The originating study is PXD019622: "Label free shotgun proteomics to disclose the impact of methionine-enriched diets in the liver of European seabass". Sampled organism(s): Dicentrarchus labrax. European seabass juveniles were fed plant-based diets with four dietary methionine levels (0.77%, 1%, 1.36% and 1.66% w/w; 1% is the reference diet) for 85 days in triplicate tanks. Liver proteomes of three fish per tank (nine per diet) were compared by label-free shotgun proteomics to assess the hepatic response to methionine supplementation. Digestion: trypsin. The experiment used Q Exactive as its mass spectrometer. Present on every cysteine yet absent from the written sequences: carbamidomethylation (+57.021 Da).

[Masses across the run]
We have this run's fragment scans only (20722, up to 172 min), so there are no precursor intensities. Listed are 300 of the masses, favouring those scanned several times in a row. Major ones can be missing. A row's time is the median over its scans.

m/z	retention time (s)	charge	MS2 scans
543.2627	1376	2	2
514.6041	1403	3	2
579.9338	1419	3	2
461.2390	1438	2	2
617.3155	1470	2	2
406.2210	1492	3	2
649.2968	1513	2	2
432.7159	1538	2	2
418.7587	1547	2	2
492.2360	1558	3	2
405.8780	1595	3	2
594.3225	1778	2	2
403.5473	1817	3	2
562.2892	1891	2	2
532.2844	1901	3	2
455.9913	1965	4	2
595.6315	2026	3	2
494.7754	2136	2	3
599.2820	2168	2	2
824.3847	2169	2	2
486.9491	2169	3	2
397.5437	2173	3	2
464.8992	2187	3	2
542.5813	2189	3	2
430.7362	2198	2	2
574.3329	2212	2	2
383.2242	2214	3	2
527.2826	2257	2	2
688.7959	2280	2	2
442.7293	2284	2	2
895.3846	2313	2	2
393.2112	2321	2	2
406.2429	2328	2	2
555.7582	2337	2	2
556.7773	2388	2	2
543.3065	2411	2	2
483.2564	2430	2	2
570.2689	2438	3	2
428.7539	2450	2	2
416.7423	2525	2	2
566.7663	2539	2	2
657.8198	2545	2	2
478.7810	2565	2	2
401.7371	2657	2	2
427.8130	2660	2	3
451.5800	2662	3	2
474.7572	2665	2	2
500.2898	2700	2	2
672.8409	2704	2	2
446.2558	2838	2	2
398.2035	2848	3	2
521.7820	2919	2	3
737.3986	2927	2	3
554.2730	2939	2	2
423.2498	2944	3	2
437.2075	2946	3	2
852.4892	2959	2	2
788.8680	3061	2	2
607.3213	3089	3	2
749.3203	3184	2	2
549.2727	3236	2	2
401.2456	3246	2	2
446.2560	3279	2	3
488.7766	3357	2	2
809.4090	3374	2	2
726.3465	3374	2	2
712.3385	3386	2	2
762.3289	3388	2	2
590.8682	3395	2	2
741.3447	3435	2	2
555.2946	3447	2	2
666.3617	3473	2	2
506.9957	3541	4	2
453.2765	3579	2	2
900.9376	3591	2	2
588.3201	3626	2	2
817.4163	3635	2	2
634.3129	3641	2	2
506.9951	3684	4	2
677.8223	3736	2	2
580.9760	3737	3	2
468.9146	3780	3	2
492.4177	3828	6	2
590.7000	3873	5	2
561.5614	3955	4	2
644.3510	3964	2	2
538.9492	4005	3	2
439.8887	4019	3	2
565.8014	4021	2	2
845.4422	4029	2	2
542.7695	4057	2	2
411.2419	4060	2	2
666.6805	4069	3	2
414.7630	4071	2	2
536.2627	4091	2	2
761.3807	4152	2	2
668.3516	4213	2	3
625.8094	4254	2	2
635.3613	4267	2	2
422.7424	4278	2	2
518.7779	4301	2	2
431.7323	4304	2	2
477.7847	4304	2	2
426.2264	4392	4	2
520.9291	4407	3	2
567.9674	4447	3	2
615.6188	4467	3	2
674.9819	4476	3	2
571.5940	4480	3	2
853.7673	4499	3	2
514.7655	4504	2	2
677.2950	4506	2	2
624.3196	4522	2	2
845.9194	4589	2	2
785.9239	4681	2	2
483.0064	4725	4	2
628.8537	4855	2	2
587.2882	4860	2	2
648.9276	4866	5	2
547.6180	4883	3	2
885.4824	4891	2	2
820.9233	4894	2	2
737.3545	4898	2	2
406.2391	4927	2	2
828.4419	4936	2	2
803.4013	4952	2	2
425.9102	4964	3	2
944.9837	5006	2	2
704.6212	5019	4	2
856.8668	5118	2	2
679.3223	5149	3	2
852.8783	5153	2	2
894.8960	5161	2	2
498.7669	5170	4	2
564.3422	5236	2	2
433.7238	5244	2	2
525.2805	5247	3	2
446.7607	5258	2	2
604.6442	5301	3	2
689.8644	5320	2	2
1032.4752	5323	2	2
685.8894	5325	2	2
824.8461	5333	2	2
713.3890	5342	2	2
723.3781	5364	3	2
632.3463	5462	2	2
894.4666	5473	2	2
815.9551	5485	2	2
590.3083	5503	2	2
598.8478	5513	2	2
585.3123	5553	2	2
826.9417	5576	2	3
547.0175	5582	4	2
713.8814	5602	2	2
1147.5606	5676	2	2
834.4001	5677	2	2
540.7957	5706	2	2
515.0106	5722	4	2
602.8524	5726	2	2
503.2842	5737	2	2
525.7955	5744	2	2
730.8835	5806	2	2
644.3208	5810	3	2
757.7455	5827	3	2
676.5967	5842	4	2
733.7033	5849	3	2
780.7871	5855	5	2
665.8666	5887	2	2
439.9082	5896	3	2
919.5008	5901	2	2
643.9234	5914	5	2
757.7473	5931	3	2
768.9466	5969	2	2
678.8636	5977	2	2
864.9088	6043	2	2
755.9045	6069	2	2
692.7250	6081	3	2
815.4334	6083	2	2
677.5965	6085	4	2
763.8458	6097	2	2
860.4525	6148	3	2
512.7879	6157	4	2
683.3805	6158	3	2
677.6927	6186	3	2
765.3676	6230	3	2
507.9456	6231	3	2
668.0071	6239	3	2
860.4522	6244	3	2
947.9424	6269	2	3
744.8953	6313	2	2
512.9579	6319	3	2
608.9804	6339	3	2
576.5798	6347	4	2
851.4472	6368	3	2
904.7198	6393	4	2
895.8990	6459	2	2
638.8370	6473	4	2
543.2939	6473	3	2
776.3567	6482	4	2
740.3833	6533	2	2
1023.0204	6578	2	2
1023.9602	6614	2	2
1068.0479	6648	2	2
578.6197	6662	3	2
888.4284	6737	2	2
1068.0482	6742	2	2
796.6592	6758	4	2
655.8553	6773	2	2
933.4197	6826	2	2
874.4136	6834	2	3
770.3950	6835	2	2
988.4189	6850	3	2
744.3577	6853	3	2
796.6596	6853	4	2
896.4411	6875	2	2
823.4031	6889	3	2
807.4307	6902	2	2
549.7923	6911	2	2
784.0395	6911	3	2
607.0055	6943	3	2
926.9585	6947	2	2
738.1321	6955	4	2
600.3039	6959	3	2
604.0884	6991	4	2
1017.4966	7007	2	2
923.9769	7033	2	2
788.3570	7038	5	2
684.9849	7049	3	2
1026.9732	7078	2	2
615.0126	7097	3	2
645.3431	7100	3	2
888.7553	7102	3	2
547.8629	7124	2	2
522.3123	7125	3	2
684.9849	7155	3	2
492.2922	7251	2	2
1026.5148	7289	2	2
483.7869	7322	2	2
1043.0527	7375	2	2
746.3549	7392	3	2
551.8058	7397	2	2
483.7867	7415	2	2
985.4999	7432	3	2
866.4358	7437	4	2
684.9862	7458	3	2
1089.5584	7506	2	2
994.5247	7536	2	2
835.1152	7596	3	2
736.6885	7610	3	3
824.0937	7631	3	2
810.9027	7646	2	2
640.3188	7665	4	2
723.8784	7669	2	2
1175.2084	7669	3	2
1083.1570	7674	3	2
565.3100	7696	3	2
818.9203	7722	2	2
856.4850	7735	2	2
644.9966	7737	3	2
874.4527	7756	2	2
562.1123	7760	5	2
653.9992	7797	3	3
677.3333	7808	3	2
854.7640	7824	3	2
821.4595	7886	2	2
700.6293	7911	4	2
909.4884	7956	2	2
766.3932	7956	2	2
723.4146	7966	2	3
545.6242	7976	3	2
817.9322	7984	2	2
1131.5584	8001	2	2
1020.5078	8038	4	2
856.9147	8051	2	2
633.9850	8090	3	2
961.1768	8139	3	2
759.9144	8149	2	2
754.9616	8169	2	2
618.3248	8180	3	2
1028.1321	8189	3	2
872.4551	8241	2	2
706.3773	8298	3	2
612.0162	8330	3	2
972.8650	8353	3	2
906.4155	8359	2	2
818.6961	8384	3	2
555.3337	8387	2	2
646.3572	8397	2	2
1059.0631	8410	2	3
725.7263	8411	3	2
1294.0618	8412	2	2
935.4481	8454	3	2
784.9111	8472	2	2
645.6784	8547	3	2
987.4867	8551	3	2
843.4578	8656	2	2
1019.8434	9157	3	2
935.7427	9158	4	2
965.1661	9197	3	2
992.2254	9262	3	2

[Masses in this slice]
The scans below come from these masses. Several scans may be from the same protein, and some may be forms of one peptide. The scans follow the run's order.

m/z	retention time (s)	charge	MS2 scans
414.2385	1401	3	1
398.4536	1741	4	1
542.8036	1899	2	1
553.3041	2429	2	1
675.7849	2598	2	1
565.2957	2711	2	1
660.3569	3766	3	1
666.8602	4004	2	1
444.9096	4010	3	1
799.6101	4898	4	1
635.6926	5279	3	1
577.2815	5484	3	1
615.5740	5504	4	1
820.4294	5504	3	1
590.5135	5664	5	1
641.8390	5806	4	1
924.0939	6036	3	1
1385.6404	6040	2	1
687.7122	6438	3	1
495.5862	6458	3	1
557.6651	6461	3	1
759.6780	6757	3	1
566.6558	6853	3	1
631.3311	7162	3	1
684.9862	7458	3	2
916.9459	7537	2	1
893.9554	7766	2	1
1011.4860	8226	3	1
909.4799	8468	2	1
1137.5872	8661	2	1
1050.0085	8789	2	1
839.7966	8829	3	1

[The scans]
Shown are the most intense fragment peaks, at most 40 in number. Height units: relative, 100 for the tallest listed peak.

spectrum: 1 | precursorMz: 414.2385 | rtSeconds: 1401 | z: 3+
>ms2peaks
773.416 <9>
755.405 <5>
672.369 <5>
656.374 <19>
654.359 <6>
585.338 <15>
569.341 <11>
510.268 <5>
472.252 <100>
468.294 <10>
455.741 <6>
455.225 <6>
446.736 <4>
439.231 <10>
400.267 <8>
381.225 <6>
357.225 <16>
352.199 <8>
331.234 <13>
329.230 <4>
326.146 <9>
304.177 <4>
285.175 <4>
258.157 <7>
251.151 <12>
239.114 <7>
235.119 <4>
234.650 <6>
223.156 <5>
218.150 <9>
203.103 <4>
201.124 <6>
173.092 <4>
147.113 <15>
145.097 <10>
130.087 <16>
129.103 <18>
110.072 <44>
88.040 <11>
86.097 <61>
Matched peaks:
| m/z | ion |
|---|---|
| 86.097 | imm. L/I |
| 88.040 | imm. D |
| 110.072 | imm. H |
| 129.103 | y1-H2O+ |
| 130.087 | y1-NH3+ |
| 147.113 | y1+ |
| 201.124 | y2-NH3+ |
| 218.150 | y2+ |
| 223.156 | int. HL-CO |
| 234.650 | y4++ |
| 239.114 | int. TH |
| 251.151 | int. HL |
| 258.157 | b2+ |
| 285.175 | y5++ |
| 326.146 | int. STH |
| 329.230 | a3+ |
| 331.234 | y3+ |
| 352.199 | int. THL |
| 357.225 | b3+ |
| 439.231 | int. LSTH |
| 446.736 | b8-H2O++ |
| 455.225 | b4-NH3+ |
| 455.741 | b8++ |
| 468.294 | y4+ |
| 472.252 | b4+ |
| 569.341 | y5+ |
| 585.338 | b5+ |
| 654.359 | b6-H2O+ |
| 656.374 | y6+ |
| 672.369 | b6+ |
| 755.405 | b7-H2O+ |
| 773.416 | b7+ |
Suggested sequence: RTVDLSTHLAK [0.99]
Source protein: Dolichyl-diphosphooligosaccharide--protein glycosyltransferase subunit 1 (rpn1, A0A8C4HS16)

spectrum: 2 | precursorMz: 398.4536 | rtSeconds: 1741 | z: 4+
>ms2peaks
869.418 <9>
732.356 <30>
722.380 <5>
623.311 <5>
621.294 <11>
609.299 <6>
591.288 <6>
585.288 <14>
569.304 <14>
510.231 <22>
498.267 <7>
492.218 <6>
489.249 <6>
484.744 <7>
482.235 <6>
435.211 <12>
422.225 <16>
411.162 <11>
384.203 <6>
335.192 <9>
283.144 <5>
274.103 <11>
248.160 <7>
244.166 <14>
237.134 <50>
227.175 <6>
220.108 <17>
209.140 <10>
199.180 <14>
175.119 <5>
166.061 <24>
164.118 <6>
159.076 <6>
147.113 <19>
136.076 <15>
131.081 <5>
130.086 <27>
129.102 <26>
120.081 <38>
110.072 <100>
Matched peaks:
| m/z | ion |
|---|---|
| 110.072 | imm. H |
| 120.081 | imm. F |
| 129.102 | y1-H2O+ |
| 130.086 | y1-NH3+ |
| 131.081 | int. SA-CO |
| 136.076 | imm. Y |
| 147.113 | y1+ |
| 159.076 | int. SA |
| 209.140 | int. VH-CO |
| 237.134 | int. VH |
| 248.160 | y2+ |
| 274.103 | int. SAD |
| 335.192 | y3+ |
| 384.203 | int. VHF |
| 411.162 | int. HSAD |
| 422.225 | y4+ |
| 435.211 | y7++ |
| 482.235 | b13+++ |
| 484.744 | y8++ |
| 585.288 | y5+ |
| 621.294 | y11++ |
| 623.311 | b6+ |
| 722.380 | b7+ |
| 732.356 | y6+ |
| 869.418 | y7+ |
Suggested sequence: IVHSADVHFYSSTK [0.99]
Source protein: Dehydrogenase/reductase SDR family member 11 (LOC127362485, A0A8C4IE19)

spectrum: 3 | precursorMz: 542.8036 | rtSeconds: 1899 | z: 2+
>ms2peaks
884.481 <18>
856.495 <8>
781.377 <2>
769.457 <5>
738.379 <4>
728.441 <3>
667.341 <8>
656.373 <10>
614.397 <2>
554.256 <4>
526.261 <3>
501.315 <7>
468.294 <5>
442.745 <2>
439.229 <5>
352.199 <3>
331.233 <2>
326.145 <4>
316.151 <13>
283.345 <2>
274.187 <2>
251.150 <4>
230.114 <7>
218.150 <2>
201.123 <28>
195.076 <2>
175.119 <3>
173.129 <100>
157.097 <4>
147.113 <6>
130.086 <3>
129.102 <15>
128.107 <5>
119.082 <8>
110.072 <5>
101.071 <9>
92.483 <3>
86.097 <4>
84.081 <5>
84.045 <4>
Against scan 1, this peptide measures about 156.10 Da lighter. Shared peaks include scan 1's y1+, y2+, y3+, y4+ and y6+. Moved by the same mass: scan 1's b3+ to 201.123 (b2+ here), b4+ to 316.151 (b3+ here).
Matched peaks:
| m/z | ion |
|---|---|
| 84.081 | imm. K-NH3 |
| 86.097 | imm. L/I |
| 110.072 | imm. H |
| 129.102 | y1-H2O+ |
| 130.086 | y1-NH3+ |
| 147.113 | y1+ |
| 173.129 | a2+ |
| 201.123 | b2+ |
| 218.150 | y2+ |
| 251.150 | int. HL |
| 316.151 | b3+ |
| 326.145 | int. STH |
| 331.233 | y3+ |
| 352.199 | int. THL |
| 439.229 | int. LSTH |
| 442.745 | y8++ |
| 468.294 | y4+ |
| 656.373 | y6+ |
| 769.457 | y7+ |
| 884.481 | y8+ |
Suggested sequence: TVDLSTHLAK [0.99]
Source protein: Dolichyl-diphosphooligosaccharide--protein glycosyltransferase subunit 1 (rpn1, A0A8C4HS16)

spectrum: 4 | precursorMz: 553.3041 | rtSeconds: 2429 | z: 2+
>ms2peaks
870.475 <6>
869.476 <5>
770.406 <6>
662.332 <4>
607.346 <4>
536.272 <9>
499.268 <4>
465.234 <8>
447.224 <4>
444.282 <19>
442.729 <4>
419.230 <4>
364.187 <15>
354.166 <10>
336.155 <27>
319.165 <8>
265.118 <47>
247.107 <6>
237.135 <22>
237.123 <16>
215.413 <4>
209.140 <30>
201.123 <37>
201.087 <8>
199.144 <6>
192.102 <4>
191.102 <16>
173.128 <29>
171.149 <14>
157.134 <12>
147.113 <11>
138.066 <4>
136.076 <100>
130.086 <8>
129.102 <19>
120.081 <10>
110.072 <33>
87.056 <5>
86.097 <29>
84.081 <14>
Matched peaks:
| m/z | ion |
|---|---|
| 84.081 | imm. K-NH3 |
| 86.097 | imm. L/I |
| 110.072 | imm. H |
| 129.102 | y1-H2O+ |
| 130.086 | y1-NH3+ |
| 136.076 | imm. Y |
| 147.113 | y1+ |
| 171.149 | int. VV-CO |
| 173.128 | int. SL-CO |
| 199.144 | int. VV |
| 201.123 | int. SL |
| 209.140 | a2+ |
| 237.135 | b2+ |
| 444.282 | y4+ |
| 499.268 | b4+ |
| 607.346 | y5+ |
| 662.332 | b5+ |
| 770.406 | y6+ |
| 869.476 | y7+ |
Suggested sequence: HVVYYPSLK [0.99]
Source protein: Chitinase domain-containing protein 1 (chid1, A0A8C4EY49)

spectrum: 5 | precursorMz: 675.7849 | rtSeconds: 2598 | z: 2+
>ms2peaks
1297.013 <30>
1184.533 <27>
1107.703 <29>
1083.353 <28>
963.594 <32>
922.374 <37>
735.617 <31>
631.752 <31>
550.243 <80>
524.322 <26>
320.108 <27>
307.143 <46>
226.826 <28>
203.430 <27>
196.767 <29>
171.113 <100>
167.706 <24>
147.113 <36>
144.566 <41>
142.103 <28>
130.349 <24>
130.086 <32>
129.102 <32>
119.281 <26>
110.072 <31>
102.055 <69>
Matched peaks:
| m/z | ion |
|---|---|
| 102.055 | imm. E |
| 129.102 | y1-H2O+ |
| 130.086 | y1-NH3+ |
| 147.113 | y1+ |
| 171.113 | b2+ |
| 307.143 | y2+ |
| 550.243 | y4+ |
| 922.374 | y7+ |
Suggested sequence: LGEEDEQGWCK [0.99]
Source protein: Protein kinase C and casein kinase substrate in neurons 3 (pacsin3, A0A8C4HFU8)

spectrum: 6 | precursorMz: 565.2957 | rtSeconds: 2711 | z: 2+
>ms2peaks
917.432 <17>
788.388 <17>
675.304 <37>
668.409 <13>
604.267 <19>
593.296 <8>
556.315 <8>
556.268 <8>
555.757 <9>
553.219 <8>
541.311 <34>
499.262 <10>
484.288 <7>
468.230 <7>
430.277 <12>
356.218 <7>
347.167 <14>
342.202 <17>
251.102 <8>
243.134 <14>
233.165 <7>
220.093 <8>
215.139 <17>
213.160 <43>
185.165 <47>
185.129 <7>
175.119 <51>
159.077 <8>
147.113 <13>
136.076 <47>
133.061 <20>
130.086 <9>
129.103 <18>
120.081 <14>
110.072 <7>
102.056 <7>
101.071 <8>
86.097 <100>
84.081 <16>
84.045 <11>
Matched peaks:
| m/z | ion |
|---|---|
| 84.045 | imm. E-H2O |
| 86.097 | imm. L/I |
| 102.056 | imm. E |
| 175.119 | y1+ |
| 185.129 | int. LA |
| 185.165 | a2+ |
| 213.160 | b2+ |
| 215.139 | int. LE-CO |
| 243.134 | int. LE |
| 342.202 | b3+ |
| 356.218 | int. LEL |
| 604.267 | y5+ |
| 675.304 | y6+ |
| 788.388 | y7+ |
| 917.432 | y8+ |
Suggested sequence: VLELAAENDR [0.99]
Source protein: CCAAT enhancer binding protein beta (cebpb, A0A8C4HP92)

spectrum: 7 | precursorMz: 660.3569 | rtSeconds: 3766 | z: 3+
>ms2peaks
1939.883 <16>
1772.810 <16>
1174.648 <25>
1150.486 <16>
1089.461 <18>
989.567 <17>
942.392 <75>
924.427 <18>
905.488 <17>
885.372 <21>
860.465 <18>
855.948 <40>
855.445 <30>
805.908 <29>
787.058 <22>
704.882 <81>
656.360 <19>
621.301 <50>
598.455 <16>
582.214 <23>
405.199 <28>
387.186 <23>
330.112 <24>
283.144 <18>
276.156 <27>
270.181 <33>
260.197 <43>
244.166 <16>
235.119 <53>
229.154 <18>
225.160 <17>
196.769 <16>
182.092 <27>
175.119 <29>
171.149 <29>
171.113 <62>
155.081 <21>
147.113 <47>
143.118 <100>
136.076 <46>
Matched peaks:
| m/z | ion |
|---|---|
| 143.118 | a2+ |
| 147.113 | y1+ |
| 171.113 | b2+ |
| 235.119 | int. PH |
| 270.181 | b3+ |
| 276.156 | y2+ |
| 387.186 | y3-H2O+ |
| 405.199 | y3+ |
| 656.360 | y10++ |
| 704.882 | y11++ |
| 805.908 | y13++ |
| 855.445 | y14++ |
| 855.948 | y14++ iso1 |
| 860.465 | y7+ |
| 1174.648 | y9+ |
Suggested sequence: GLVVSDPHWKDIVKEEK [0.99]
Source protein: Chitinase domain-containing protein 1 (chid1, A0A8C4EY49)

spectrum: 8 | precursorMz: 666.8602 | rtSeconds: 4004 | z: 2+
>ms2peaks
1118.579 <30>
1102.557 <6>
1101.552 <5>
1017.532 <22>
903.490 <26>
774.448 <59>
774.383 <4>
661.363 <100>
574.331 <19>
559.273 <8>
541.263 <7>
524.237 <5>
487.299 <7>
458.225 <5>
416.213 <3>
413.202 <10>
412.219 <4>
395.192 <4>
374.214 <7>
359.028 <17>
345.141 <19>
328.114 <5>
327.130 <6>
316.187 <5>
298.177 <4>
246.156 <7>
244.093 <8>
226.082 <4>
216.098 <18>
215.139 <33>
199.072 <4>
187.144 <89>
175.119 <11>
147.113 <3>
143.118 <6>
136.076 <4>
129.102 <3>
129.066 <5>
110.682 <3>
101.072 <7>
Matched peaks:
| m/z | ion |
|---|---|
| 101.072 | imm. Q |
| 175.119 | y1+ |
| 187.144 | a2+ |
| 215.139 | b2+ |
| 216.098 | int. TN |
| 226.082 | int. NE-H2O |
| 244.093 | int. NE |
| 246.156 | y2+ |
| 298.177 | b3-H2O+ |
| 316.187 | b3+ |
| 327.130 | int. TNE-H2O |
| 345.141 | int. TNE |
| 374.214 | y3+ |
| 412.219 | b4-H2O+ |
| 413.202 | b4-NH3+ |
| 416.213 | int. SSLQ |
| 458.225 | int. LTNE |
| 487.299 | y4+ |
| 541.263 | b5-H2O+ |
| 559.273 | b5+ |
| 574.331 | y5+ |
| 661.363 | y6+ |
| 774.448 | y7+ |
| 903.490 | y8+ |
| 1017.532 | y9+ |
| 1101.552 | y10-NH3+ |
| 1102.557 | y10-NH3+ iso1 |
| 1118.579 | y10+ |
Suggested sequence: TLTNEISSLQAR [0.99]
Source protein: Dolichyl-diphosphooligosaccharide--protein glycosyltransferase subunit 1 (rpn1, A0A8C4HS16)

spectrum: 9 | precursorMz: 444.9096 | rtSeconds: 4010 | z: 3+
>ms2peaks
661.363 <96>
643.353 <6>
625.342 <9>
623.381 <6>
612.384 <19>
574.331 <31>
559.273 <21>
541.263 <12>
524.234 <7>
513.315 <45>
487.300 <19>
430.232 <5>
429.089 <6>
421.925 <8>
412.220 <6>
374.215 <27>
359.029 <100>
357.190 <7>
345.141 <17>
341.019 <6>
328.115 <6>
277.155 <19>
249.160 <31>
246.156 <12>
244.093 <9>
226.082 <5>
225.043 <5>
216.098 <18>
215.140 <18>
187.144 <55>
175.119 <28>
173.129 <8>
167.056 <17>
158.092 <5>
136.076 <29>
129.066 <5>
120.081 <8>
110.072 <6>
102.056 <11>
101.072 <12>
The same neutral mass as scan 8, at another charge and at about the same time. Recurring here: that scan's b2+, b5+, y1+, y2+, y3+, y4+, y5+ and y6+.
Matched peaks:
| m/z | ion |
|---|---|
| 101.072 | imm. Q |
| 102.056 | imm. E |
| 158.092 | y1-NH3+ |
| 175.119 | y1+ |
| 187.144 | a2+ |
| 215.140 | b2+ |
| 216.098 | int. TN |
| 226.082 | int. NE-H2O |
| 244.093 | int. NE |
| 246.156 | y2+ |
| 345.141 | int. TNE |
| 357.190 | y3-NH3+ |
| 374.215 | y3+ |
| 412.220 | b4-H2O+ |
| 430.232 | b4+ |
| 487.300 | y4+ |
| 541.263 | b5-H2O+ |
| 559.273 | b5+ |
| 574.331 | y5+ |
| 643.353 | y6-H2O+ |
| 661.363 | y6+ |
Suggested sequence: TLTNEISSLQAR [0.99]
Source protein: Dolichyl-diphosphooligosaccharide--protein glycosyltransferase subunit 1 (rpn1, A0A8C4HS16)

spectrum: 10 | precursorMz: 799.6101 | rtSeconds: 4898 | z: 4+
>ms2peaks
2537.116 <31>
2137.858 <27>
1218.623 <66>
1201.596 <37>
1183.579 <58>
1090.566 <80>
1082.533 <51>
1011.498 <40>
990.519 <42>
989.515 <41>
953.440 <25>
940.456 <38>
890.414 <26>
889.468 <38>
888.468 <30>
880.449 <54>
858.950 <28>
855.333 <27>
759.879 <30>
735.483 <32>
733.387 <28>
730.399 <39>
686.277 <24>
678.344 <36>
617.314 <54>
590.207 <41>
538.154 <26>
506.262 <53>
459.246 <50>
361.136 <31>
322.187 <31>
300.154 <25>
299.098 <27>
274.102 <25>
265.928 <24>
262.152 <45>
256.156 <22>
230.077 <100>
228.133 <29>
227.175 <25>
Matched peaks:
| m/z | ion |
|---|---|
| 227.175 | int. IL |
| 228.133 | int. LN |
| 230.077 | b2+ |
| 274.102 | int. SGE |
| 299.098 | b3-H2O+ |
| 300.154 | y5-H2O++ |
| 322.187 | y2+ |
| 361.136 | int. SSGE |
| 459.246 | y3+ |
| 590.207 | b6+ |
| 617.314 | y5+ |
| 678.344 | y12++ |
| 730.399 | y6+ |
| 759.879 | y13++ |
| 888.468 | y8+ |
| 989.515 | y9+ |
| 990.519 | y9+ iso1 |
| 1090.566 | y10+ |
| 1201.596 | y11-NH3+ |
| 1218.623 | y11+ |
Suggested sequence: NDSSGEILNNNCVMEYHQTTGTLSAHFR [0.90]
Source protein: Signal transducer and activator of transcription (A0A8P4GV56)

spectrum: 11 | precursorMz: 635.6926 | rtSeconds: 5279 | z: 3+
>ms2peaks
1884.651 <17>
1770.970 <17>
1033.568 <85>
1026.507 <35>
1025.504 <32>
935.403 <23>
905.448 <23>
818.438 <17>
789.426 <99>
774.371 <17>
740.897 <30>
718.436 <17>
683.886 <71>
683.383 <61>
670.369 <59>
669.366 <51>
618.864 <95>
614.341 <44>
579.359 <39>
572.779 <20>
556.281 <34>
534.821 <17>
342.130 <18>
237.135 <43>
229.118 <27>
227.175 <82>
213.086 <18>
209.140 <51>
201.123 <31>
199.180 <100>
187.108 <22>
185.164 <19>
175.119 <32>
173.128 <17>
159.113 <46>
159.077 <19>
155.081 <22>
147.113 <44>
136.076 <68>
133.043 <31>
Matched peaks:
| m/z | ion |
|---|---|
| 136.076 | imm. Y |
| 175.119 | y1+ |
| 199.180 | a2+ |
| 213.086 | int. PD |
| 227.175 | b2+ |
| 342.130 | int. PDE |
| 534.821 | y9++ |
| 579.359 | y5+ |
| 618.864 | y11++ |
| 683.383 | y12++ |
| 683.886 | y12++ iso1 |
| 718.436 | y6-NH3+ |
| 740.897 | y13++ |
| 789.426 | y14++ |
Suggested sequence: LLTPDEPAGLYRPPLPR [0.99]
Source protein: Afadin (A0A8P4K7A2)

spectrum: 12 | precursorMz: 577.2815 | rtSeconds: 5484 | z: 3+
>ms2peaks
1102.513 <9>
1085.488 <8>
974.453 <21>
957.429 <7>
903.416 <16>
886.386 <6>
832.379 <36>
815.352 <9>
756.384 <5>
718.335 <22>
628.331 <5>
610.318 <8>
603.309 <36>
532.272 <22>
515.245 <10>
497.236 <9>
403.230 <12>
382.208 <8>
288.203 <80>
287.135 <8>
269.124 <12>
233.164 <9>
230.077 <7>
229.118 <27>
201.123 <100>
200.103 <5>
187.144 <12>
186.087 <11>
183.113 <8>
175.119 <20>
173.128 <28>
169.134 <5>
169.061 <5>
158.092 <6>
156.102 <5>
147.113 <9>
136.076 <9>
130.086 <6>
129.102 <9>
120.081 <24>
Matched peaks:
| m/z | ion |
|---|---|
| 158.092 | y1-NH3+ |
| 175.119 | y1+ |
| 186.087 | int. GQ |
| 200.103 | int. QA |
| 201.123 | a2+ |
| 229.118 | b2+ |
| 230.077 | int. ND |
| 269.124 | int. GQT-H2O |
| 287.135 | int. GQT |
| 288.203 | y2+ |
| 403.230 | y3+ |
| 497.236 | b5-H2O+ |
| 515.245 | b5+ |
| 532.272 | y4+ |
| 603.309 | y5+ |
| 610.318 | b6-H2O+ |
| 628.331 | b6+ |
| 718.335 | y6+ |
| 756.384 | b7+ |
| 815.352 | y7-NH3+ |
| 832.379 | y7+ |
| 886.386 | y8-NH3+ |
| 903.416 | y8+ |
| 957.429 | y9-NH3+ |
| 974.453 | y9+ |
| 1085.488 | y10-NH3+ |
| 1102.513 | y10+ |
Suggested sequence: DLGQTIQAANDAEDLR [0.99]
Source protein: Protein kinase C and casein kinase substrate in neurons 3 (pacsin3, A0A8C4HFU8)

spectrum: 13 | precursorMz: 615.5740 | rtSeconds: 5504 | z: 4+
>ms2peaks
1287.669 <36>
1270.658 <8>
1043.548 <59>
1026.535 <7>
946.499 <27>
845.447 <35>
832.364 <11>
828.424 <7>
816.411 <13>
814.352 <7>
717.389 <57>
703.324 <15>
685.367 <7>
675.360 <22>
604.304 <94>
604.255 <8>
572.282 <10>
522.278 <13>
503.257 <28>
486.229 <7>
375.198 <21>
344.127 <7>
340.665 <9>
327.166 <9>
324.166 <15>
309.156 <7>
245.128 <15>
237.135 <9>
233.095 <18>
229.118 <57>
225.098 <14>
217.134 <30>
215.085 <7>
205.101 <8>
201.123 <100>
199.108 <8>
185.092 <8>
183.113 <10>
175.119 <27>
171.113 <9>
Matched peaks:
| m/z | ion |
|---|---|
| 171.113 | int. PT-CO |
| 175.119 | y1+ |
| 199.108 | int. PT |
| 201.123 | a2+ |
| 205.101 | int. MT-CO |
| 215.085 | int. MT-H2O |
| 217.134 | int. PF-CO |
| 225.098 | int. SH |
| 229.118 | b2+ |
| 233.095 | int. MT |
| 237.135 | int. HV |
| 245.128 | int. PF |
| 309.156 | int. PTQ-H2O |
| 324.166 | int. SHV |
| 327.166 | int. PTQ |
| 375.198 | y3+ |
| 486.229 | y4-NH3+ |
| 503.257 | y4+ |
| 522.278 | y9++ |
| 604.304 | y5+ |
| 717.389 | y6+ |
| 814.352 | b7-H2O+ |
| 828.424 | y7-NH3+ |
| 832.364 | b7+ |
| 845.447 | y7+ |
| 946.499 | y8+ |
| 1043.548 | y9+ |
| 1287.669 | y11+ |
Suggested sequence: VEMTFSHVLKPFPTQITQAER [0.99]
Source protein: Dolichyl-diphosphooligosaccharide--protein glycosyltransferase subunit 1 (rpn1, A0A8C4HS16)

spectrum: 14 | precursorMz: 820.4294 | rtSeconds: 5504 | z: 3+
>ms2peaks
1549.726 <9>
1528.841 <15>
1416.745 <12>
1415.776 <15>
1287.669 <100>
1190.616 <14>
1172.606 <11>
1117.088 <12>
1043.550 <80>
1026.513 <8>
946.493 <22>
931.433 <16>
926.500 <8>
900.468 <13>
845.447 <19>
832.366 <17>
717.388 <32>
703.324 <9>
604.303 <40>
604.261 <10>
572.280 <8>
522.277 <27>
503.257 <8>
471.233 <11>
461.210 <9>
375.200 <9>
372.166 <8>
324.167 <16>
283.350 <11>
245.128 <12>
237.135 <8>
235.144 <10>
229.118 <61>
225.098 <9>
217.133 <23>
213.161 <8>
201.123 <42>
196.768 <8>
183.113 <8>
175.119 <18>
Same neutral mass as scan 13, in a different charge state and at about the same time. Recurring here: that scan's y4+, y5+, y6+, y7+, y8+, y9+, y9++ and y11+.
Matched peaks:
| m/z | ion |
|---|---|
| 175.119 | y1+ |
| 201.123 | a2+ |
| 213.161 | int. VL |
| 217.133 | int. PF-CO |
| 225.098 | int. SH |
| 229.118 | b2+ |
| 237.135 | int. HV |
| 245.128 | int. PF |
| 324.167 | int. SHV |
| 372.166 | int. FSH |
| 375.200 | y3+ |
| 461.210 | b4+ |
| 471.233 | int. FSHV |
| 503.257 | y4+ |
| 522.277 | y9++ |
| 604.303 | y5+ |
| 717.388 | y6+ |
| 832.366 | b7+ |
| 845.447 | y7+ |
| 926.500 | y16++ |
| 931.433 | b8+ |
| 946.493 | y8+ |
| 1026.513 | b9-H2O+ |
| 1043.550 | y9+ |
| 1172.606 | b10+ |
| 1190.616 | y10+ |
| 1287.669 | y11+ |
| 1415.776 | y12+ |
| 1416.745 | b12+ |
| 1528.841 | y13+ |
Suggested sequence: VEMTFSHVLKPFPTQITQAER [0.99]
Source protein: Dolichyl-diphosphooligosaccharide--protein glycosyltransferase subunit 1 (rpn1, A0A8C4HS16)

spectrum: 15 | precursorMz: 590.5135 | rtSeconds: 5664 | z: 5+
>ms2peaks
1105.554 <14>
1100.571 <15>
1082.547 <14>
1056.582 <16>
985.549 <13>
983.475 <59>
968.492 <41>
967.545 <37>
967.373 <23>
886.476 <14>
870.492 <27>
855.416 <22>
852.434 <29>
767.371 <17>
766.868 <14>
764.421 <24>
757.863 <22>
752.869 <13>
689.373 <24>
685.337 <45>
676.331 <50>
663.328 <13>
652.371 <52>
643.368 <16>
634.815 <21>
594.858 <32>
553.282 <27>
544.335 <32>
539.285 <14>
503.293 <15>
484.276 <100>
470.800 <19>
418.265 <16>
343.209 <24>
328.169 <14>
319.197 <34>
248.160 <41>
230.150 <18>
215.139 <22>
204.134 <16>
Matched peaks:
| m/z | ion |
|---|---|
| 230.150 | y2-H2O+ |
| 248.160 | y2+ |
| 319.197 | y3+ |
| 418.265 | y4+ |
| 470.800 | y9++ |
| 544.335 | y10++ |
| 553.282 | b9++ |
| 594.858 | y11++ |
| 634.815 | b10++ |
| 643.368 | y12-H2O++ |
| 652.371 | y12++ |
| 676.331 | b11-H2O++ |
| 685.337 | b11++ |
| 757.863 | b12-H2O++ |
| 766.868 | b12++ |
| 767.371 | b12++ iso1 |
| 855.416 | b7+ |
| 968.492 | b8+ |
| 1105.554 | b9+ |
Suggested sequence: IDRMPNQLHYTYLDTFGRPVLVATK [0.99]
Source protein: Dolichyl-diphosphooligosaccharide--protein glycosyltransferase subunit 1 (rpn1, A0A8C4HS16)

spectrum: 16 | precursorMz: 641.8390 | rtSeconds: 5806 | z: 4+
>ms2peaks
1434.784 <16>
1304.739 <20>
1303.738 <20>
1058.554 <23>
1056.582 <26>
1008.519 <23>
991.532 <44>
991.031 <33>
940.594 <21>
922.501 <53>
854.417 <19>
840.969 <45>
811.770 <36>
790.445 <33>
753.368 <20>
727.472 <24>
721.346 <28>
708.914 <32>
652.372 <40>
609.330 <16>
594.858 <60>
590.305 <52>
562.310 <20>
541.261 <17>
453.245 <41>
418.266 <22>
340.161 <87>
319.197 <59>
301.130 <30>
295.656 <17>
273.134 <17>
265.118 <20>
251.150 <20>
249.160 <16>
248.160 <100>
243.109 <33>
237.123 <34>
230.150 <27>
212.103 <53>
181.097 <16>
Relative to scan 15, this peptide measures about 384.20 Da lighter. The peaks in common include scan 15's y2+, y3+, y4+, y11++ and y12++. Shifted by that mass: scan 15's b9+ to 721.346 (b6+ here).
Matched peaks:
| m/z | ion |
|---|---|
| 212.103 | int. PN |
| 230.150 | y2-H2O+ |
| 237.123 | int. YT-CO |
| 243.109 | int. NQ |
| 248.160 | y2+ |
| 251.150 | int. LH |
| 265.118 | int. YT |
| 273.134 | int. HY-CO |
| 301.130 | int. HY |
| 319.197 | y3+ |
| 340.161 | int. PNQ |
| 418.266 | y4+ |
| 453.245 | int. PNQL |
| 590.305 | int. PNQLH |
| 594.858 | y11++ |
| 652.372 | y12++ |
| 708.914 | y13++ |
| 721.346 | b6+ |
| 727.472 | y7+ |
| 753.368 | int. PNQLHY |
| 790.445 | y14++ |
| 811.770 | y21+++ |
| 840.969 | y15++ |
| 922.501 | y16++ |
| 940.594 | y9+ |
| 991.031 | y17++ |
| 991.532 | y17++ iso1 |
| 1303.738 | y12+ |
| 1304.739 | y12+ iso1 |
Suggested sequence: MPNQLHYTYLDTFGRPVLVATK [0.99]
Source protein: Dolichyl-diphosphooligosaccharide--protein glycosyltransferase subunit 1 (rpn1, A0A8C4HS16)

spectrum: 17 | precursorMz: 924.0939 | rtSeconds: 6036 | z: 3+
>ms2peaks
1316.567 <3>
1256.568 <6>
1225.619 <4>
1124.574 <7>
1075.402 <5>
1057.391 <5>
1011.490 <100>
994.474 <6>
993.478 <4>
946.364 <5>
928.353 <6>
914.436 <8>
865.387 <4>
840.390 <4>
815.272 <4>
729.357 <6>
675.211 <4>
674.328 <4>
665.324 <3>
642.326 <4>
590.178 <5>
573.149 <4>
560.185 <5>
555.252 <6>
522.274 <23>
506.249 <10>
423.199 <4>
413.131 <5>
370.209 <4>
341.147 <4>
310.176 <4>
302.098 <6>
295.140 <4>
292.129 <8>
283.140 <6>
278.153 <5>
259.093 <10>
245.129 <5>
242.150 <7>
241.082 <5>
Matched peaks:
| m/z | ion |
|---|---|
| 241.082 | int. EE-H2O |
| 242.150 | int. LQ |
| 259.093 | int. EE |
| 283.140 | int. PGQ |
| 302.098 | b3+ |
| 310.176 | y2+ |
| 370.209 | int. LQQ |
| 413.131 | b4-H2O+ |
| 506.249 | y9++ |
| 555.252 | int. PGQSGQ |
| 560.185 | b5+ |
| 642.326 | y5+ |
| 675.211 | b6+ |
| 729.357 | y6+ |
| 815.272 | b8-H2O+ |
| 840.390 | y7-NH3+ |
| 914.436 | y8+ |
| 928.353 | b9-H2O+ |
| 946.364 | b9+ |
| 993.478 | y9-H2O+ |
| 1011.490 | y9+ |
| 1057.391 | b10-H2O+ |
| 1075.402 | b10+ |
| 1124.574 | y10+ |
| 1225.619 | y11+ |
Suggested sequence: GDEEEDGTLELQQTTIPGQSGQFYK [0.99]
Source protein: Dolichyl-diphosphooligosaccharide--protein glycosyltransferase subunit 1 (rpn1, A0A8C4HS16)

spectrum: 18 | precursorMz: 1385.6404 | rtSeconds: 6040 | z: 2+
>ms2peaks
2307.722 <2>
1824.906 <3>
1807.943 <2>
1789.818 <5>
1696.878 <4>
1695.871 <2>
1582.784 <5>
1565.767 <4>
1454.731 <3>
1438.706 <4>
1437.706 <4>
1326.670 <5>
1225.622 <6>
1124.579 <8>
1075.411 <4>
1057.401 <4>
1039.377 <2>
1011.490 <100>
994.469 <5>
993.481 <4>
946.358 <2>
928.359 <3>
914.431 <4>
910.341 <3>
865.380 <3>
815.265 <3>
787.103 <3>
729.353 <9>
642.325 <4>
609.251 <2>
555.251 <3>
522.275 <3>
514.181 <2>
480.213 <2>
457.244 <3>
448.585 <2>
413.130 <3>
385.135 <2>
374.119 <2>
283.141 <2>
The same neutral mass as scan 17, in a different charge state and at about the same time. Shared peaks include scan 17's b9+, b10+, y5+, y6+, y8+, y9+, y10+ and y11+.
Matched peaks:
| m/z | ion |
|---|---|
| 283.141 | int. PGQ |
| 374.119 | int. DEE |
| 413.130 | b4-H2O+ |
| 457.244 | y3+ |
| 555.251 | int. PGQSGQ |
| 642.325 | y5+ |
| 729.353 | y6+ |
| 815.265 | b8-H2O+ |
| 914.431 | y8+ |
| 928.359 | b9-H2O+ |
| 946.358 | b9+ |
| 993.481 | y9-H2O+ |
| 994.469 | y9-NH3+ |
| 1011.490 | y9+ |
| 1057.401 | b10-H2O+ |
| 1075.411 | b10+ |
| 1124.579 | y10+ |
| 1225.622 | y11+ |
| 1326.670 | y12+ |
| 1437.706 | y13-NH3+ |
| 1438.706 | y13-NH3+ iso1 |
| 1454.731 | y13+ |
| 1565.767 | y14-NH3+ |
| 1582.784 | y14+ |
| 1695.871 | y15+ |
| 1696.878 | y15+ iso1 |
| 1824.906 | y16+ |
Suggested sequence: GDEEEDGTLELQQTTIPGQSGQFYK [0.99]
Source protein: Dolichyl-diphosphooligosaccharide--protein glycosyltransferase subunit 1 (rpn1, A0A8C4HS16)

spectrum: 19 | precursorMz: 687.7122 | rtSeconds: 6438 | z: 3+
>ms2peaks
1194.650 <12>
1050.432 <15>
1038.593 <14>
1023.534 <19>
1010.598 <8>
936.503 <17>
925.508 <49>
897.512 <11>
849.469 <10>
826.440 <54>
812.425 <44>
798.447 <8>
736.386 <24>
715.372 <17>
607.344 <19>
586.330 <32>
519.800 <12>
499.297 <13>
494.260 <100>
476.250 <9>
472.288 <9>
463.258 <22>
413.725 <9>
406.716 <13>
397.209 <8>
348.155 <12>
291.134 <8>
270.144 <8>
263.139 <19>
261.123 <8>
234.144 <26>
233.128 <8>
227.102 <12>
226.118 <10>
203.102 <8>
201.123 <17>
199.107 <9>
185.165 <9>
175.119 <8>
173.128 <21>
Matched peaks:
| m/z | ion |
|---|---|
| 173.128 | int. LS-CO |
| 199.107 | y3++ |
| 201.123 | int. LS |
| 203.102 | b2+ |
| 226.118 | int. PQ |
| 233.128 | int. PY-CO |
| 234.144 | y2+ |
| 261.123 | int. PY |
| 348.155 | int. PYS |
| 397.209 | y3+ |
| 413.725 | b7++ |
| 463.258 | b8++ |
| 472.288 | b4+ |
| 476.250 | y4-H2O+ |
| 494.260 | y4+ |
| 519.800 | b9++ |
| 607.344 | y5+ |
| 736.386 | y6+ |
| 798.447 | a7+ |
| 826.440 | b7+ |
| 849.469 | y7+ |
| 897.512 | a8+ |
| 925.508 | b8+ |
| 936.503 | y8+ |
| 1010.598 | a9+ |
| 1023.534 | y9+ |
| 1038.593 | b9+ |
| 1194.650 | b11-H2O+ |
Suggested sequence: TTLRPQEVLSSIEIPYSK [0.75]

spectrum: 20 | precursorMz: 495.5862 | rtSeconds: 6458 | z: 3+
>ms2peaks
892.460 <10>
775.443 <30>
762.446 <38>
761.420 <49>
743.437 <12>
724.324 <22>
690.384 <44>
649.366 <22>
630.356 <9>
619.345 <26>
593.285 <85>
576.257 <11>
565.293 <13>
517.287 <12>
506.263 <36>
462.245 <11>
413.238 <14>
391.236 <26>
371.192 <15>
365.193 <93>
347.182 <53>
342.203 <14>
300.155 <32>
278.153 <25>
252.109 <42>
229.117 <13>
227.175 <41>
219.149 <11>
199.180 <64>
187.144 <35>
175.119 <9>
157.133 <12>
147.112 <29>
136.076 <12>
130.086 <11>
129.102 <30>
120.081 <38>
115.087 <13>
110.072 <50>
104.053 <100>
Matched peaks:
| m/z | ion |
|---|---|
| 104.053 | imm. M |
| 110.072 | imm. H |
| 129.102 | y1-H2O+ |
| 130.086 | y1-NH3+ |
| 147.112 | y1+ |
| 229.117 | int. ID |
| 252.109 | b2+ |
| 278.153 | y2+ |
| 300.155 | int. AID |
| 342.203 | int. IDL |
| 347.182 | b3-H2O+ |
| 365.193 | b3+ |
| 371.192 | int. AAID |
| 391.236 | y3+ |
| 413.238 | int. AIDL |
| 462.245 | b4+ |
| 506.263 | y4+ |
| 565.293 | a5+ |
| 576.257 | b5-NH3+ |
| 593.285 | b5+ |
| 619.345 | y5+ |
| 690.384 | y6+ |
| 724.324 | b6+ |
| 761.420 | y7+ |
| 892.460 | y8+ |
Suggested sequence: HNLPMMAAIDLMK [0.99]
Source protein: Ubiquinone biosynthesis monooxygenase COQ6, mitochondrial (COQ6, A0A8C4F4T4)

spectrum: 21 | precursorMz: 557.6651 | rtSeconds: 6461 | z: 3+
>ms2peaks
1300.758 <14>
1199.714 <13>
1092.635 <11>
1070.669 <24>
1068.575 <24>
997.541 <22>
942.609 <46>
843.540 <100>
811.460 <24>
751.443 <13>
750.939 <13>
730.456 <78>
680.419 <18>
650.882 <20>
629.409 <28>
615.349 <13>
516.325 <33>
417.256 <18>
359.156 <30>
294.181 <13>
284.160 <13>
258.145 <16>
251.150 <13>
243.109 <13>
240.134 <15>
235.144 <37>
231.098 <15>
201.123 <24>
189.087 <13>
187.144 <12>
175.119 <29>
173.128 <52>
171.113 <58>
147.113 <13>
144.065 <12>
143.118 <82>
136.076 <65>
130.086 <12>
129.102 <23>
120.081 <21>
Matched peaks:
| m/z | ion |
|---|---|
| 143.118 | a2+ |
| 171.113 | b2+ |
| 173.128 | int. SI-CO |
| 175.119 | y1+ |
| 201.123 | int. SI |
| 231.098 | int. TE |
| 240.134 | b3-H2O+ |
| 258.145 | b3+ |
| 359.156 | int. TEQ |
| 417.256 | y3+ |
| 516.325 | y4+ |
| 629.409 | y5+ |
| 650.882 | y11++ |
| 730.456 | y6+ |
| 750.939 | y13++ |
| 751.443 | y13++ iso1 |
| 843.540 | y7+ |
| 942.609 | y8+ |
| 1070.669 | y9+ |
| 1199.714 | y10+ |
| 1300.758 | y11+ |
Suggested sequence: VASITEQVLTLVNKR [0.99]
Source protein: Dolichyl-diphosphooligosaccharide--protein glycosyltransferase subunit 1 (rpn1, A0A8C4HS16)

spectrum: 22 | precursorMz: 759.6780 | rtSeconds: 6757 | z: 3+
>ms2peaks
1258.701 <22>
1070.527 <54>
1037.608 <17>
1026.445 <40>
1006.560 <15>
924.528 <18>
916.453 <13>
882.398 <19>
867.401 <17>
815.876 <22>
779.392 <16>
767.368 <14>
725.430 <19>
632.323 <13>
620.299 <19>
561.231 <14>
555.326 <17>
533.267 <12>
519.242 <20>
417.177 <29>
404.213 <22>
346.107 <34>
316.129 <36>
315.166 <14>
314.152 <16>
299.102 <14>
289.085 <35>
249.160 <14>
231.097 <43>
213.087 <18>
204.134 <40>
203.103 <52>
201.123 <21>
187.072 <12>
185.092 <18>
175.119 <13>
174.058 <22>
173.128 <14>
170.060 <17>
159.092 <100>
Matched peaks:
| m/z | ion |
|---|---|
| 159.092 | imm. W |
| 187.072 | int. DA |
| 203.103 | a2+ |
| 204.134 | y2+ |
| 213.087 | b2-H2O+ |
| 231.097 | b2+ |
| 315.166 | y3-H2O+ |
| 316.129 | int. EW |
| 404.213 | y4+ |
| 417.177 | b3+ |
| 519.242 | y5+ |
| 561.231 | int. PDSFN |
| 632.323 | y6+ |
| 779.392 | y7+ |
| 815.876 | y15++ |
| 916.453 | y8+ |
| 1070.527 | y10+ |
Suggested sequence: TEWETPDSFNPGHFLDAEGK [0.99]
Source protein: Cytochrome P450, family 2, subfamily N, polypeptide 13 (A0A8C4EUE6)

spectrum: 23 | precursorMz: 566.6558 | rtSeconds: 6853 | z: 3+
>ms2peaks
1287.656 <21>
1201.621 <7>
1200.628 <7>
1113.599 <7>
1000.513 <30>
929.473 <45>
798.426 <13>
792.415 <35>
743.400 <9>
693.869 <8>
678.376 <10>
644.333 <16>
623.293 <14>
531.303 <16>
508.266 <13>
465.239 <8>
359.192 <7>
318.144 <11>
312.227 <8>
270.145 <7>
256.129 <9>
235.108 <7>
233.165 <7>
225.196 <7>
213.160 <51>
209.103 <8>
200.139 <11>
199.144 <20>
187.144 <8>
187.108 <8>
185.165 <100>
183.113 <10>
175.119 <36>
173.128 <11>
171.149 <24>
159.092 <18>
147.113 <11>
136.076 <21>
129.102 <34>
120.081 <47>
Matched peaks:
| m/z | ion |
|---|---|
| 120.081 | imm. F |
| 159.092 | imm. W |
| 171.149 | int. VV-CO |
| 175.119 | y1+ |
| 185.165 | a2+ |
| 187.108 | int. VS |
| 199.144 | int. VV |
| 209.103 | int. AH |
| 213.160 | b2+ |
| 312.227 | b3+ |
| 359.192 | int. SSLA |
| 465.239 | y7++ |
| 531.303 | y4+ |
| 644.333 | y11++ |
| 678.376 | y5+ |
| 693.869 | y12++ |
| 743.400 | y13++ |
| 792.415 | y6+ |
| 929.473 | y7+ |
| 1000.513 | y8+ |
| 1113.599 | y9+ |
| 1200.628 | y10+ |
| 1201.621 | y10+ iso1 |
| 1287.656 | y11+ |
Suggested sequence: IVVVSSLAHNFGWIR [0.99]
Source protein: NADP-retinol dehydrogenase (rdh12, A0A8C4ESX3)

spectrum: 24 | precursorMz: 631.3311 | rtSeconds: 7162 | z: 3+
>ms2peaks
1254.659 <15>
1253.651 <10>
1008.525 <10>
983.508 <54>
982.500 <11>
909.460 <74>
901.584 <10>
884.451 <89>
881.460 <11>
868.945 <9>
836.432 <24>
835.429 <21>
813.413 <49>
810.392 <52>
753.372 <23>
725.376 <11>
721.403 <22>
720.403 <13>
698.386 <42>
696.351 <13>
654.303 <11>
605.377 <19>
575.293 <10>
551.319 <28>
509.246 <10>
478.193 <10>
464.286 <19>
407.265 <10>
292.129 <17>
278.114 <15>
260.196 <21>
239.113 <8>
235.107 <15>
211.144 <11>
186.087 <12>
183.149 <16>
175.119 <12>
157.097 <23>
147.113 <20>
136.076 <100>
Matched peaks: no ion series assigned
Suggested sequence: none found
Part of the spectrum fits: GGYFDDFGIIR [z=2] - y1+ 175.119, b3+ 278.114, y5+ 605.377, y6+ 720.403, y7+ 835.429, y8+ 982.500

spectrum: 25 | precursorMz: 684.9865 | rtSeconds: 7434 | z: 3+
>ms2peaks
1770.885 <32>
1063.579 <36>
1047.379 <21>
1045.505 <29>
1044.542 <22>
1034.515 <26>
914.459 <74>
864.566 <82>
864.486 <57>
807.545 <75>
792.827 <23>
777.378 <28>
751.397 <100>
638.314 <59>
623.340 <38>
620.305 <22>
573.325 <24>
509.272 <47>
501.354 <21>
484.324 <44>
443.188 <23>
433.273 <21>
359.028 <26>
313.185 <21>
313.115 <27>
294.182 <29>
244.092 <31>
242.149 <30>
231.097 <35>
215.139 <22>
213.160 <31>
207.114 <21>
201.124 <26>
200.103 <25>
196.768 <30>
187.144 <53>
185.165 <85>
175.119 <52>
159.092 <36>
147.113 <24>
Matched peaks: no ion series assigned
Suggested sequence: unassigned

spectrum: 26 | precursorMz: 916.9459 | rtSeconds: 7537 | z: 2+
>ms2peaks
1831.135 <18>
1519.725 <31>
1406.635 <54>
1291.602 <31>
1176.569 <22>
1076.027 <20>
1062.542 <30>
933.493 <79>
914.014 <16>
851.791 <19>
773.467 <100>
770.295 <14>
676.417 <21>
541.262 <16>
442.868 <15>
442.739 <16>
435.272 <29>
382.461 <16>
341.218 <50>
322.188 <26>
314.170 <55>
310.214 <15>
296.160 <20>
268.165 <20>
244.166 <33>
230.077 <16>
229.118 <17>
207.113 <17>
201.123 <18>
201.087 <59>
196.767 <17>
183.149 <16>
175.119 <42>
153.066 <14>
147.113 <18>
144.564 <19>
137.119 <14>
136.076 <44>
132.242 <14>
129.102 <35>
Matched peaks:
| m/z | ion |
|---|---|
| 175.119 | y1+ |
| 201.087 | b2+ |
| 201.123 | int. LD-CO |
| 229.118 | int. LD |
| 230.077 | int. DN |
| 296.160 | b3-H2O+ |
| 314.170 | b3+ |
| 322.188 | y2+ |
| 435.272 | y3+ |
| 676.417 | y5+ |
| 773.467 | y6+ |
| 933.493 | y7+ |
| 1062.542 | y8+ |
| 1291.602 | y10+ |
| 1406.635 | y11+ |
| 1519.725 | y12+ |
Suggested sequence: EAILDDNECPLQIFR [0.99]
Source protein: Afadin (A0A8P4K7A2)

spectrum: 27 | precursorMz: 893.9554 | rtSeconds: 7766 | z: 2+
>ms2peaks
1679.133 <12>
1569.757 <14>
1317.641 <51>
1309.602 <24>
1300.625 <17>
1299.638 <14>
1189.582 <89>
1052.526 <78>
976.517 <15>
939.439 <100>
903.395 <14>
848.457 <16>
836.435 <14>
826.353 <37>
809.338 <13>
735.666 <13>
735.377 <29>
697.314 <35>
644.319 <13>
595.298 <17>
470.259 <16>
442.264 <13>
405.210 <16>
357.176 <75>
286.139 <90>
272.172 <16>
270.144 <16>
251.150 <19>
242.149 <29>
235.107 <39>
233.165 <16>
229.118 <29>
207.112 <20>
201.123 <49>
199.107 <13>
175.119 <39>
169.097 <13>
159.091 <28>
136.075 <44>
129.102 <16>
Matched peaks:
| m/z | ion |
|---|---|
| 136.075 | imm. Y |
| 175.119 | y1+ |
| 201.123 | a2+ |
| 229.118 | b2+ |
| 242.149 | int. IQ |
| 251.150 | int. HL |
| 286.139 | b3+ |
| 357.176 | b4+ |
| 405.210 | y3+ |
| 442.264 | a5+ |
| 470.259 | b5+ |
| 595.298 | y9++ |
| 697.314 | y5+ |
| 735.377 | b7+ |
| 809.338 | y6-NH3+ |
| 826.353 | y6+ |
| 836.435 | y14++ |
| 848.457 | b8+ |
| 939.439 | y7+ |
| 1052.526 | y8+ |
| 1189.582 | y9+ |
| 1299.638 | y10-H2O+ |
| 1300.625 | y10-NH3+ |
| 1317.641 | y10+ |
Suggested sequence: DLGAIQHLLEYETER [0.99]
Source protein: Ubiquinone biosynthesis monooxygenase COQ6, mitochondrial (COQ6, A0A8C4F4T4)

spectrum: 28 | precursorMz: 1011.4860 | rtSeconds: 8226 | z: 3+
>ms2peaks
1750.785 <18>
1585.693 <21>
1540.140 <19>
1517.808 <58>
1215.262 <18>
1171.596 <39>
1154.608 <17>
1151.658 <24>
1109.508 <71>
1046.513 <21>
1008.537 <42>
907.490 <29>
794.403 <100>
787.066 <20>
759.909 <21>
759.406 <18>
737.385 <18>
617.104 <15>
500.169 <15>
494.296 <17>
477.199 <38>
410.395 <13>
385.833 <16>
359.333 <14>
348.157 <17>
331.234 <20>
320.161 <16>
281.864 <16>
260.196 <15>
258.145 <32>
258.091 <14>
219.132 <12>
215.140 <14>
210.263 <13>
Matched peaks:
| m/z | ion |
|---|---|
| 215.140 | int. TL |
| 260.196 | y2+ |
| 331.234 | y3+ |
| 348.157 | int. PSY |
| 477.199 | int. PSYE |
| 494.296 | y4+ |
| 737.385 | y6+ |
| 794.403 | y7+ |
| 907.490 | y8+ |
| 1008.537 | y9+ |
| 1109.508 | b9+ |
| 1171.596 | y10+ |
| 1585.693 | b13+ |
Suggested sequence: THYM[+15.9949]IGYNLPSYEYLYTLGDQYALK [0.90]
Source protein: Dolichyl-diphosphooligosaccharide--protein glycosyltransferase subunit 1 (rpn1, A0A8C4HS16)

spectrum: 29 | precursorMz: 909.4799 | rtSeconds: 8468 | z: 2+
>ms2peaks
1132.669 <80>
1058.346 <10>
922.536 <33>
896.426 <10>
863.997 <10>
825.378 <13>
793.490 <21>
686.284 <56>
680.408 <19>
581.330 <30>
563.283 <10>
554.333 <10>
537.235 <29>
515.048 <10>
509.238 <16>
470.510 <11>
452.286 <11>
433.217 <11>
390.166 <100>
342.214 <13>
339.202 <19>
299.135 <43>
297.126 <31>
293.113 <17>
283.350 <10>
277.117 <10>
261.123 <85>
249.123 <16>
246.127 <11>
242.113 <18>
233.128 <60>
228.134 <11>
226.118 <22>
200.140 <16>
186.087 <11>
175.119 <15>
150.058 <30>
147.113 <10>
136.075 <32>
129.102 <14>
Matched peaks: no ion series assigned
Suggested sequence: not identified

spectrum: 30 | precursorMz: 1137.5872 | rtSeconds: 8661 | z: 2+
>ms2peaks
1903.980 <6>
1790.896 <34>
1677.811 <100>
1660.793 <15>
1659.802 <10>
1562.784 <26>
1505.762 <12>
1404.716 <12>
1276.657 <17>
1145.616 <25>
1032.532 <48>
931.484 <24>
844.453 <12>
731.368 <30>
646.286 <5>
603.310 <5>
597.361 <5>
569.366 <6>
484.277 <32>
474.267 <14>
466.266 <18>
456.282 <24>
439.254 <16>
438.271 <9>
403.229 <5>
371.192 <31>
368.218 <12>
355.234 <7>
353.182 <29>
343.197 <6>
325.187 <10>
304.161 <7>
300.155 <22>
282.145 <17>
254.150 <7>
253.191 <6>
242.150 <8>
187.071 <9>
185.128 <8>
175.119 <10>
Matched peaks: no ion series assigned
Suggested sequence: no confident match

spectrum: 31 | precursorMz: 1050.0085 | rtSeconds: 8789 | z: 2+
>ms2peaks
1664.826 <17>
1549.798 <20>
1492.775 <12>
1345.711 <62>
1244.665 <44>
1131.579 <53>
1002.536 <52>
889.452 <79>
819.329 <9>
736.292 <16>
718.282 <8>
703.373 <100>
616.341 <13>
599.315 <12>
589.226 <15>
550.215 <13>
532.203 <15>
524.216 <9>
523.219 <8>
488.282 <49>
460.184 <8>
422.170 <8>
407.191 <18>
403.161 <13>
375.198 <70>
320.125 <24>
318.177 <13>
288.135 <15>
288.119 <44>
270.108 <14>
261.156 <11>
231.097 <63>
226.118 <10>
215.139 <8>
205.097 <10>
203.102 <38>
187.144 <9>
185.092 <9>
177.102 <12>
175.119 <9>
Matched peaks:
| m/z | ion |
|---|---|
| 177.102 | int. GF-CO |
| 187.144 | int. TL-CO |
| 203.102 | a2+ |
| 205.097 | int. GF |
| 215.139 | int. TL |
| 231.097 | b2+ |
| 261.156 | y2+ |
| 270.108 | b3-H2O+ |
| 288.119 | b3+ |
| 318.177 | y3+ |
| 320.125 | int. GFD |
| 375.198 | y4+ |
| 488.282 | y5+ |
| 532.203 | b5-H2O+ |
| 550.215 | b5+ |
| 589.226 | b6-H2O+ |
| 599.315 | y6-NH3+ |
| 616.341 | y6+ |
| 703.373 | y7+ |
| 736.292 | b7-H2O+ |
| 889.452 | y8+ |
| 1002.536 | y9+ |
| 1131.579 | y10+ |
| 1244.665 | y11+ |
| 1345.711 | y12+ |
| 1492.775 | y13+ |
| 1549.798 | y14+ |
| 1664.826 | y15+ |
Suggested sequence: TEGFDGFTLELWSQLGGNK [0.99]
Source protein: Chitinase domain-containing protein 1 (chid1, A0A8C4EY49)

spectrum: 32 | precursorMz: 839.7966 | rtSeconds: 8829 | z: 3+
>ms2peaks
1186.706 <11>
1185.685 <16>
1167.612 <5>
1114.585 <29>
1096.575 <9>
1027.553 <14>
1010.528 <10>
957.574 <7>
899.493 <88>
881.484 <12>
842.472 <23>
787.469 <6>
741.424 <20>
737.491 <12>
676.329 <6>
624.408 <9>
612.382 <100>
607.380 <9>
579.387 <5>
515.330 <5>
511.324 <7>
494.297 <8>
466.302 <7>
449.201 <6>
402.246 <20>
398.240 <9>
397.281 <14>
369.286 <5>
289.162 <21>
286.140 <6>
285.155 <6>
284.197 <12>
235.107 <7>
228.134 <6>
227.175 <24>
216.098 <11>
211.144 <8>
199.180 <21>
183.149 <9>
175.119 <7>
Matched peaks:
| m/z | ion |
|---|---|
| 175.119 | y1+ |
| 183.149 | int. PI-CO |
| 199.180 | a2+ |
| 211.144 | int. PI |
| 216.098 | int. SQ |
| 227.175 | b2+ |
| 228.134 | int. LN |
| 284.197 | int. LLG |
| 285.155 | int. GLN |
| 286.140 | int. GLD |
| 289.162 | y3+ |
| 369.286 | a4+ |
| 397.281 | b4+ |
| 398.240 | int. LGLN |
| 402.246 | y4+ |
| 449.201 | int. YGLD |
| 515.330 | y5+ |
| 607.380 | b6-NH3+ |
| 612.382 | y6+ |
| 624.408 | b6+ |
| 737.491 | b7+ |
| 741.424 | y7+ |
| 842.472 | y8+ |
| 881.484 | y9-H2O+ |
| 899.493 | y9+ |
| 957.574 | b9+ |
| 1010.528 | y10-NH3+ |
| 1027.553 | y10+ |
| 1096.575 | y11-H2O+ |
| 1114.585 | y11+ |
| 1167.612 | y12-H2O+ |
| 1185.685 | b11+ |
Suggested sequence: ILLGLNLYGLDFASQGTEPILGGR [0.98]
Source protein: Chitinase domain-containing protein 1 (chid1, A0A8C4EY49)

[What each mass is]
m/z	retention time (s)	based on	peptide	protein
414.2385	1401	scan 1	RTVDLSTHLAK	rpn1
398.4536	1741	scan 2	IVHSADVHFYSSTK	Dehydrogenase/reductase SDR family member 11 (A0A8C4IE19)
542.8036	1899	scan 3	TVDLSTHLAK	rpn1
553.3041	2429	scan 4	HVVYYPSLK	chid1
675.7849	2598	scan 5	LGEEDEQGWCK	pacsin3
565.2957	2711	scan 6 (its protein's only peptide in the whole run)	VLELAAENDR	cebpb (rests on one peptide)
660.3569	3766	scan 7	GLVVSDPHWKDIVKEEK	chid1
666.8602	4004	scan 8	TLTNEISSLQAR	rpn1
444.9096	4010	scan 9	TLTNEISSLQAR	rpn1
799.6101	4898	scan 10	NDSSGEILNNNCVMEYHQTTGTLSAHFR	Signal transducer and activator of transcription (A0A8P4GV56)
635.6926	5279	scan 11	LLTPDEPAGLYRPPLPR	Afadin (A0A8P4K7A2)
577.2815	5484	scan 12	DLGQTIQAANDAEDLR	pacsin3
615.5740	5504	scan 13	VEMTFSHVLKPFPTQITQAER	rpn1
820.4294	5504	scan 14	VEMTFSHVLKPFPTQITQAER	rpn1
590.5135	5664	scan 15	IDRMPNQLHYTYLDTFGRPVLVATK	rpn1
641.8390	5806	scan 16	MPNQLHYTYLDTFGRPVLVATK	rpn1
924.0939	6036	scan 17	GDEEEDGTLELQQTTIPGQSGQFYK	rpn1
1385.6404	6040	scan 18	GDEEEDGTLELQQTTIPGQSGQFYK	rpn1
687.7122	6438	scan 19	TTLRPQEVLSSIEIPYSK (uncertain)	-
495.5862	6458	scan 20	HNLPMMAAIDLMK	COQ6
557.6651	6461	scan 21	VASITEQVLTLVNKR	rpn1
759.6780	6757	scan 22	TEWETPDSFNPGHFLDAEGK	Cytochrome P450, family 2, subfamily N, polypeptide 13 (A0A8C4EUE6)
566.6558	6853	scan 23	IVVVSSLAHNFGWIR	rdh12
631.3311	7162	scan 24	unassigned	-
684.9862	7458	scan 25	unassigned	-
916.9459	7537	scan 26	EAILDDNECPLQIFR	Afadin (A0A8P4K7A2)
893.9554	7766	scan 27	DLGAIQHLLEYETER	COQ6
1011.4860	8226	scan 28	THYM[+15.9949]IGYNLPSYEYLYTLGDQYALK	rpn1
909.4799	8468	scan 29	unassigned	-
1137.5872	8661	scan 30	unassigned	-
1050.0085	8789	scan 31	TEGFDGFTLELWSQLGGNK	chid1
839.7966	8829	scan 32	ILLGLNLYGLDFASQGTEPILGGR	chid1

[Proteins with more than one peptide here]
- Scans 1, 3, 8, 9, 13, 14, 15, 16, 17, 18, 21 and 28: 9 peptides of Dolichyl-diphosphooligosaccharide--protein glycosyltransferase subunit 1 (rpn1, A0A8C4HS16). These scans cover residues 38-48, 87-111, 128-148, 325-349, 386-410, 472-486 and 522-533 of its 604 residues.
- Scans 4, 7, 31 and 32: 4 peptides of Chitinase domain-containing protein 1 (chid1, A0A8C4EY49). These scans cover residues 47-63, 179-197, 290-313 and 346-354 of its 386 residues.
- Scans 5 and 12: 2 peptides of Protein kinase C and casein kinase substrate in neurons 3 (pacsin3, A0A8C4HFU8). These scans cover residues 268-283 and 412-422 of its 443 residues.
- Scans 11 and 26: 2 peptides of Afadin (A0A8P4K7A2). These scans cover residues 304-318 and 1704-1720 of its 1968 residues.
- Scans 20 and 27: 2 peptides of Ubiquinone biosynthesis monooxygenase COQ6, mitochondrial (COQ6, A0A8C4F4T4). These scans cover residues 416-430 and 433-445 of its 482 residues.